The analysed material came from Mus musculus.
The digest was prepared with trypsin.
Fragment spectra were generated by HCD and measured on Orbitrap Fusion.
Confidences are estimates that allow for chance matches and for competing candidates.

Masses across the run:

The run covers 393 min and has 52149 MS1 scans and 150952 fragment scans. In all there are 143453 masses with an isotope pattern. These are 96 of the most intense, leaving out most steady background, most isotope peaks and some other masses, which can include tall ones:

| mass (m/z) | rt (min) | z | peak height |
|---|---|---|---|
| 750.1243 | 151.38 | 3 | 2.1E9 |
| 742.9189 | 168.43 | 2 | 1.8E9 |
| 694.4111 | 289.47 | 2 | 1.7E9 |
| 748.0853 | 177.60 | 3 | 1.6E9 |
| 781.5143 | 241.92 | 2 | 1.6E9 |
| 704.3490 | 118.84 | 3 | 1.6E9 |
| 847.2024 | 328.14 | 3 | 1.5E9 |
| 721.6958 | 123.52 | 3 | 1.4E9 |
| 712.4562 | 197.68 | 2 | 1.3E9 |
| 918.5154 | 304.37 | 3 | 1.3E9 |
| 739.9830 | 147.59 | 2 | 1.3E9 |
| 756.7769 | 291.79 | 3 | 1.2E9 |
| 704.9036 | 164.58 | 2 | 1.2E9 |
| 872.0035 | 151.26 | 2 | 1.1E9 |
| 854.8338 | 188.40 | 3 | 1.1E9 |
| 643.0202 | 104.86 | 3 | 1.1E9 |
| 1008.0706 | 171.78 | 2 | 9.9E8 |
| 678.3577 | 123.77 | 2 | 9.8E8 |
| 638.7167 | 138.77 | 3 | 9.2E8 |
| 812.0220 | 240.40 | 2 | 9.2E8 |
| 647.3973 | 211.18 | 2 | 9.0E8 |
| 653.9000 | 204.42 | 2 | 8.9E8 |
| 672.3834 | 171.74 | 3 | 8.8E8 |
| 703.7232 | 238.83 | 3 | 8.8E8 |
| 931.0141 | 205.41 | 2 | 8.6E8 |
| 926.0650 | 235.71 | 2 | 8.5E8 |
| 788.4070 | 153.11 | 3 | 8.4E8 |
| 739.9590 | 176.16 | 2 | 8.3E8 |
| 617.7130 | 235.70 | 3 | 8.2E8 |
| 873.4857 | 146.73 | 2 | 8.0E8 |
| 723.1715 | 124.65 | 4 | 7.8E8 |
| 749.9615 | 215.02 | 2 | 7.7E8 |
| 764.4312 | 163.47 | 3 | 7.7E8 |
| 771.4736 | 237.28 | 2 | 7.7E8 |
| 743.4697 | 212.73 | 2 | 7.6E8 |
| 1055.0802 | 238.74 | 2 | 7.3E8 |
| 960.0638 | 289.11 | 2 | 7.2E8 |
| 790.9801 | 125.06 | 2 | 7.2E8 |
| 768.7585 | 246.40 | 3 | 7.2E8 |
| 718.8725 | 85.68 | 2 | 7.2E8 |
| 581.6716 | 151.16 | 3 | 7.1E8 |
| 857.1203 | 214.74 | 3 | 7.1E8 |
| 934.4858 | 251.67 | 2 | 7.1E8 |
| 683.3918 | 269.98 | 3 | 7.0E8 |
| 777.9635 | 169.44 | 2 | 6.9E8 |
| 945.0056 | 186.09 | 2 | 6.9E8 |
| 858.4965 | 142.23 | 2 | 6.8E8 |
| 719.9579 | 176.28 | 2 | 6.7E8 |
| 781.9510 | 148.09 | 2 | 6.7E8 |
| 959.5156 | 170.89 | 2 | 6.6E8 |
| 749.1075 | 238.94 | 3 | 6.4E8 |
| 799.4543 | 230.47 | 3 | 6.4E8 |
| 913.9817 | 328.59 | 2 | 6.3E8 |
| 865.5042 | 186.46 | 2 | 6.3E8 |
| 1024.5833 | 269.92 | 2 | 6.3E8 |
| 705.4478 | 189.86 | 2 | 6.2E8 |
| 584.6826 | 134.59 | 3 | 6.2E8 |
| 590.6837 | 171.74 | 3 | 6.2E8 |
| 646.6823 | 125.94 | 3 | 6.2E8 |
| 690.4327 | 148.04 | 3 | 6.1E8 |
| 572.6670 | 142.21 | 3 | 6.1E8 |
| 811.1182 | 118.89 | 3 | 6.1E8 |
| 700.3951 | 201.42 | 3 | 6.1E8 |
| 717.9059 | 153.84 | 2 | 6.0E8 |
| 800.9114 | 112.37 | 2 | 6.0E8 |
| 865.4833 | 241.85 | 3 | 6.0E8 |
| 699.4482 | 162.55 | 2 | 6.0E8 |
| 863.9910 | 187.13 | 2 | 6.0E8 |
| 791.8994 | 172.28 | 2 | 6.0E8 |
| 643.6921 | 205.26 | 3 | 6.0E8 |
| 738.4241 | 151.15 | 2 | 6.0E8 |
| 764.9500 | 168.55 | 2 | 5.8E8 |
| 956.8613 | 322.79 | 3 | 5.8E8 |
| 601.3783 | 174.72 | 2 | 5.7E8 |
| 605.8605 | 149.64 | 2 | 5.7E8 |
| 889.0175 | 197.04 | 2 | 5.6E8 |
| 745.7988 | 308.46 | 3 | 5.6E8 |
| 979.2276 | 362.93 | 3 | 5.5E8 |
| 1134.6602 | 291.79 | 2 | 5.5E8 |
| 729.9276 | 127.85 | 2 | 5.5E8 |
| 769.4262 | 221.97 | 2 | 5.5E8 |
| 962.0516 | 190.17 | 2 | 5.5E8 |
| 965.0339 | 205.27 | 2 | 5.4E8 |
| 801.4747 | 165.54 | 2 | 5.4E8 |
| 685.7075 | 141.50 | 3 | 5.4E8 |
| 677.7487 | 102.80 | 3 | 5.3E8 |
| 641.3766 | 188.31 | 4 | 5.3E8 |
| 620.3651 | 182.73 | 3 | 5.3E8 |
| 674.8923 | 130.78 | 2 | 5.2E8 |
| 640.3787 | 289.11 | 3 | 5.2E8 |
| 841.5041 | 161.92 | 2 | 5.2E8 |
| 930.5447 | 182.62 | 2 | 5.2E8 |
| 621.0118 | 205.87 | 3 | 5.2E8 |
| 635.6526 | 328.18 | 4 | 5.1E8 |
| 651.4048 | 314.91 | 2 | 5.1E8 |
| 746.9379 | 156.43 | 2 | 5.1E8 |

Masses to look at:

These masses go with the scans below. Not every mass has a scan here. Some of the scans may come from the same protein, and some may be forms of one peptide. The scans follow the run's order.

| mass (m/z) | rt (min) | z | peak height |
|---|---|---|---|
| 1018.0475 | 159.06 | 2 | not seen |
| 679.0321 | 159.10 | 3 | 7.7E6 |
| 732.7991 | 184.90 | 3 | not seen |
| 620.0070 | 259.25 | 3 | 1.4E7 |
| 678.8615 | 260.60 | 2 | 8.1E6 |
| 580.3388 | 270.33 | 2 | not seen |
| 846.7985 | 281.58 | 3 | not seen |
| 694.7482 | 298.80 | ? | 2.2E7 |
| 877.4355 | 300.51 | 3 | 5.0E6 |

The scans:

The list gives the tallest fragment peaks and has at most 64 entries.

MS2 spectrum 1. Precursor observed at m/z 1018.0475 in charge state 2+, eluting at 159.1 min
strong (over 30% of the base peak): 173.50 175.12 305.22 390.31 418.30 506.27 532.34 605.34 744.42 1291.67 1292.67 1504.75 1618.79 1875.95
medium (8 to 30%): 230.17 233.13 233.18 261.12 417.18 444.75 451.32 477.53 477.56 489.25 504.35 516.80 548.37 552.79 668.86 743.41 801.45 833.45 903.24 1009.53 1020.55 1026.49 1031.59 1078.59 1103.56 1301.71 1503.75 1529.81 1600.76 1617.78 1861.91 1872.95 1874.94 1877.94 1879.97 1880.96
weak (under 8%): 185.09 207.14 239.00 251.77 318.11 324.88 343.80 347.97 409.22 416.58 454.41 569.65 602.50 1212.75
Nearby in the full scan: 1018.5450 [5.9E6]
Leading candidate: [+304.2071]-INPDGSQSVVEVPYAR
Posterior probability: 99%
Peak annotations: 418.30 = b1, 1292.67 = y12 M+1, 1291.67 = y12, 506.27 = y4, 605.34 = y5, 532.34 = b2, 390.31 = a1, 305.22 = cleaved tag, 744.42 = b4, 175.12 = y1, 1503.75 = y14, 489.25 = y4-NH3, 1617.78 = y15, 1009.53 = prec-NH3(2+), 833.45 = y7, 261.12 = internal PY, 1529.81 = b12, 1103.56 = b8, 1301.71 = b10, 504.35 = a2, 801.45 = b5, 1600.76 = y15-NH3, 233.13 = internal PY-CO, 409.22 = y3

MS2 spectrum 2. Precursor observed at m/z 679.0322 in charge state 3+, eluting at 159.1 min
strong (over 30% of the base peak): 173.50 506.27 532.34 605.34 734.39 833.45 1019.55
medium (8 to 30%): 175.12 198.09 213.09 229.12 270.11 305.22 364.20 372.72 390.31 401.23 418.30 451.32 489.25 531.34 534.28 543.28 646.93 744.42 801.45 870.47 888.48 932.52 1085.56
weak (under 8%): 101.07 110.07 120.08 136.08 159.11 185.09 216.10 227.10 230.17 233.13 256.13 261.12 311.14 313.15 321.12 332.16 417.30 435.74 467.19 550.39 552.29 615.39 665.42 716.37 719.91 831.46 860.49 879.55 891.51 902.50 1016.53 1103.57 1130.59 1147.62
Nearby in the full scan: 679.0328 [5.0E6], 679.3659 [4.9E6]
Same neutral mass as scan 1, at another charge and at about the same time. The peaks in common include that scan's b2, b4, b5, b8, y1, y4, y5 and y7.
Leading candidate: [+304.2071]-INPDGSQSVVEVPYAR
Posterior probability: 99%
Peak annotations: 532.34 = b2, 833.45 = y7, 605.34 = y5, 506.27 = y4, 734.39 = y6, 1019.55 = y9, 418.30 = b1, 932.52 = y8, 744.42 = b4, 1085.56 = b8-H2O, 175.12 = y1, 888.48 = b6, 801.45 = b5, 489.25 = y4-NH3, 870.47 = b6-H2O, 270.11 = internal PDG, 198.09 = internal SQ-H2O, 213.09 = internal PD, 229.12 = internal VE, 305.22 = cleaved tag, 390.31 = a1, 101.07 = imm(Q), 216.10 = internal SQ, 136.08 = imm(Y), 185.09 = internal PD-CO, 1147.62 = y10, 233.13 = internal PY-CO, 1016.53 = b7, 261.12 = internal PY, 332.16 = internal PYA, 1130.59 = y10-NH3, 1103.57 = b8, 716.37 = y6-H2O

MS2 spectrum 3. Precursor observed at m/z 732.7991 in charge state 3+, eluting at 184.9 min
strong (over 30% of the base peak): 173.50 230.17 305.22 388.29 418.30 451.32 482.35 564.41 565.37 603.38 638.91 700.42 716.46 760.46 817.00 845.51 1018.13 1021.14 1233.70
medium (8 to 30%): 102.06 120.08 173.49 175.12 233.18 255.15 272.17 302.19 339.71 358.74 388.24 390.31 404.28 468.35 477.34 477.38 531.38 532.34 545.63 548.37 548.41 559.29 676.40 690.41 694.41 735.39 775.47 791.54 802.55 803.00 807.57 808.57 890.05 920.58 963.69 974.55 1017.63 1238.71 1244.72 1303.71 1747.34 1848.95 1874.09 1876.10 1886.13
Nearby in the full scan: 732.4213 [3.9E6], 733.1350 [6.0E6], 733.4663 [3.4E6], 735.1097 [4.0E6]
Leading candidate: [+304.2071]-ILK[+304.2071]PTDENLLK[+304.2071]
Posterior probability: 99%
Peak annotations: 451.32 = y1, 418.30 = b1, 305.22 = cleaved tag, 1233.70 = y8, 482.35 = b3(2+), 760.46 = b8(2+), 638.91 = b6(2+), 564.41 = y2, 817.00 = b9(2+), 963.69 = b3, 531.38 = b2, 390.31 = a1, 920.58 = y5, 890.05 = y10(2+), 102.06 = imm(E), 791.54 = y4

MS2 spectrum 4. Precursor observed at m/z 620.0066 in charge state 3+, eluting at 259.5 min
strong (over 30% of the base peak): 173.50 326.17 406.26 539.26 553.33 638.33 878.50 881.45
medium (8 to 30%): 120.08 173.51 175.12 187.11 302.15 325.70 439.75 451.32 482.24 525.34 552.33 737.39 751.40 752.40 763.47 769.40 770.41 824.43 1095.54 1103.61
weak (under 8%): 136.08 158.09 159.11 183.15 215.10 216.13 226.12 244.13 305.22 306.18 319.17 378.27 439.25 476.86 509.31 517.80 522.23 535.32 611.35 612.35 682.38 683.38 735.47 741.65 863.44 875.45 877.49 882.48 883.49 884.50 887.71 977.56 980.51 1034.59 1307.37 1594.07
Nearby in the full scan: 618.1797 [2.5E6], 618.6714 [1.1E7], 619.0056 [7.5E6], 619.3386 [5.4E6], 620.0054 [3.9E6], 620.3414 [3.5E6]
Leading candidate: [+304.2071]-TFPLDVGSVVGYSGR
Posterior probability: 99%
Peak annotations: 878.50 = b5, 553.33 = b2, 638.33 = y6, 539.26 = y5, 881.45 = y9, 326.17 = internal PLD, 406.26 = b1, 1103.61 = b8-H2O, 120.08 = imm(F), 824.43 = y8, 763.47 = b4, 482.24 = y4, 1095.54 = y11, 737.39 = y7, 525.34 = a2, 302.15 = y3-NH3, 175.12 = y1, 187.11 = internal SV, 535.32 = b2-H2O, 226.12 = internal VGS-H2O, 158.09 = y1-NH3, 977.56 = b6, 215.10 = internal DV, 522.23 = y5-NH3, 319.17 = y3, 136.08 = imm(Y), 244.13 = internal VGS, 863.44 = y9-H2O, 735.47 = a4, 980.51 = y10, 159.11 = internal SV-CO, 1034.59 = b7, 378.27 = a1, 305.22 = cleaved tag

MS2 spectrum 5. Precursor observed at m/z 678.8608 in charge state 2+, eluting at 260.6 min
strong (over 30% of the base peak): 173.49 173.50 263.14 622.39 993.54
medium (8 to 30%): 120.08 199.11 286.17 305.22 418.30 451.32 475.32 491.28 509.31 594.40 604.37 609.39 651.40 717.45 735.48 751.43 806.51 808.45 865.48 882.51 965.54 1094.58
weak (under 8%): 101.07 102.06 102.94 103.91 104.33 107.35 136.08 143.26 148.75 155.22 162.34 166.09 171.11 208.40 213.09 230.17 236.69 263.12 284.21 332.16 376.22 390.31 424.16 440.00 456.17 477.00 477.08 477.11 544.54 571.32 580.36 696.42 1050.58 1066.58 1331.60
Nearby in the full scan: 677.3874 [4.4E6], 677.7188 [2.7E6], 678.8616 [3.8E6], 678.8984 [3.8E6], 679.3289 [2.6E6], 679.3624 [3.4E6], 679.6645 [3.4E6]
Leading candidate: [+304.2071]-LGFEGGQTPF
Posterior probability: 99%
Peak annotations: 263.14 = y2, 622.39 = b3, 993.54 = b7, 751.43 = b4, 418.30 = b1, 475.32 = b2, 865.48 = b6, 594.40 = a3, 305.22 = cleaved tag, 120.08 = imm(F), 808.45 = b5, 965.54 = a7, 1094.58 = b8, 199.11 = internal TP, 390.31 = a1, 1066.58 = a8, 166.09 = y1, 171.11 = internal TP-CO, 101.07 = imm(Q), 102.06 = imm(E)

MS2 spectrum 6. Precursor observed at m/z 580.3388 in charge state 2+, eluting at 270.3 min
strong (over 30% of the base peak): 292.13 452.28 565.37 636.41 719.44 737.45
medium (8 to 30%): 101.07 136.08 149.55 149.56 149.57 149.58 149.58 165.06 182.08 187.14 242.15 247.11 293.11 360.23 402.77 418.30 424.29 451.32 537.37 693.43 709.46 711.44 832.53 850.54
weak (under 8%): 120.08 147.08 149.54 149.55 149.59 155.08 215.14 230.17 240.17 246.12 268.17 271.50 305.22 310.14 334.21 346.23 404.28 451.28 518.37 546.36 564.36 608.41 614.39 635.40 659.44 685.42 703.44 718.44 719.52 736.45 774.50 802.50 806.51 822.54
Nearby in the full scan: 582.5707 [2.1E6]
Leading candidate: [+304.2071]-FIATLQY
Posterior probability: 99%
Peak annotations: 719.44 = b4-H2O, 636.41 = b3, 737.45 = b4, 452.28 = b1, 565.37 = b2, 292.13 = y2-H2O, 293.11 = y2-NH3, 182.08 = y1, 101.07 = imm(Q), 136.08 = imm(Y), 832.53 = b5-H2O, 187.14 = internal TL-CO, 424.29 = a1, 242.15 = internal LQ, 537.37 = a2, 709.46 = a4, 850.54 = b5, 305.22 = cleaved tag, 310.14 = y2, 215.14 = internal TL, 120.08 = imm(F), 822.54 = a5, 608.41 = a3

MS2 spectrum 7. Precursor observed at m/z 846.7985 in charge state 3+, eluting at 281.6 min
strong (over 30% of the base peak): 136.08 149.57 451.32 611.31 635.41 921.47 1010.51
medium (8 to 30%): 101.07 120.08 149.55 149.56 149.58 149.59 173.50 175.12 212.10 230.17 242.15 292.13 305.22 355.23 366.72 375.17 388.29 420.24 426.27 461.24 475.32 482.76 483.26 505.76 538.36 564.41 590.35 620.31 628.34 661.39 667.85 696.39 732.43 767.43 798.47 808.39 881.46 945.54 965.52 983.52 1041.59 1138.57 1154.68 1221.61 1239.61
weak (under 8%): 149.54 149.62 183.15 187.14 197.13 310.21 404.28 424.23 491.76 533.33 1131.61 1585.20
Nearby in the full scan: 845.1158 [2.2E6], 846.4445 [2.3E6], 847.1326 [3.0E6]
Leading candidate: [+304.2071]-GIDAADYQTIQIFYPSK[+304.2071]
Posterior probability: 99%
Peak annotations: 635.41 = y3, 136.08 = imm(Y), 451.32 = y1, 1010.51 = b7, 732.43 = b5, 798.47 = y4, 590.35 = b3, 1041.59 = y6-NH3, 242.15 = internal IQ, 1221.61 = b9-H2O, 1138.57 = b8, 661.39 = b4, 305.22 = cleaved tag, 945.54 = y5, 538.36 = y2, 292.13 = internal YQ, 120.08 = imm(F), 475.32 = b2, 101.07 = imm(Q), 355.23 = internal IQI

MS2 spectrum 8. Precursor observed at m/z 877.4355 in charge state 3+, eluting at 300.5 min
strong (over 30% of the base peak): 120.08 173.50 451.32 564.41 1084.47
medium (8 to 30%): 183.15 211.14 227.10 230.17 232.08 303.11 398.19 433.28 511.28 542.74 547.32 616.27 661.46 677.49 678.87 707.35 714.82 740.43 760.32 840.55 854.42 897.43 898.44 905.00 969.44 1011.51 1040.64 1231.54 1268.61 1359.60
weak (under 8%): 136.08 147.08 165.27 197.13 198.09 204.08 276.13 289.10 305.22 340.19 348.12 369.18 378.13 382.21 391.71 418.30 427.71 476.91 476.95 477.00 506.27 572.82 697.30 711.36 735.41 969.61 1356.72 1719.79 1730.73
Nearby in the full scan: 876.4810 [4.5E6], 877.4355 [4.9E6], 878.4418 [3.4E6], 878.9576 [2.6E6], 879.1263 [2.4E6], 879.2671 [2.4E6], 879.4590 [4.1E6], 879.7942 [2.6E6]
Leading candidate: [+304.2071]-QNC[+57.0215]FDDFQC[+57.0215]AAEYLIK[+304.2071]
Posterior probability: 99%
Peak annotations: 451.32 = y1, 564.41 = y2, 1084.47 = b6, 120.08 = imm(F), 433.28 = b1, 707.35 = b3, 677.49 = y3, 840.55 = y4, 969.44 = b5, 1231.54 = b7, 1359.60 = b8, 854.42 = b4, 303.11 = internal C[+57.0215]AA, 547.32 = b2, 232.08 = internal C[+57.0215]A, 1040.64 = y6, 289.10 = internal QC[+57.0215], 136.08 = imm(Y), 378.13 = internal FDD, 969.61 = y5, 305.22 = cleaved tag, 276.13 = internal FQ, 204.08 = internal C[+57.0215]A-CO

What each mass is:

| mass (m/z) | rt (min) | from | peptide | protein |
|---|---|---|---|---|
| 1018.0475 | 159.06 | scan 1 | [+304.2071]-INPDGSQSVVEVPYAR | Cnpy2 |
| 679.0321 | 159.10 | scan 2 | [+304.2071]-INPDGSQSVVEVPYAR | Cnpy2 |
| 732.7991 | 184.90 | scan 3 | [+304.2071]-ILK[+304.2071]PTDENLLK[+304.2071] | Mrpl15 |
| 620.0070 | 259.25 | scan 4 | [+304.2071]-TFPLDVGSVVGYSGR | Prep |
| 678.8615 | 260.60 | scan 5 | [+304.2071]-LGFEGGQTPF | Mrpl15 |
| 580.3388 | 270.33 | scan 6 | [+304.2071]-FIATLQY | Prep |
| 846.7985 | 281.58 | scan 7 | [+304.2071]-GIDAADYQTIQIFYPSK[+304.2071] | Prep |
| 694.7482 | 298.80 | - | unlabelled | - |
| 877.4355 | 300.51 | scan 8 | [+304.2071]-QNC[+57.0215]FDDFQC[+57.0215]AAEYLIK[+304.2071] | Prep |

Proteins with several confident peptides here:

- Scans 3 and 5: 2 peptides of Large ribosomal subunit protein uL15m (Mrpl15, Q9CPR5). These scans cover residues 64-73 and 281-291 of its 295 residues.
- Scans 4, 6, 7 and 8: 4 peptides of Prolyl endopeptidase (Prep, Q9QUR6). These scans cover residues 374-388, 429-445, 524-539 and 652-658 of its 710 residues.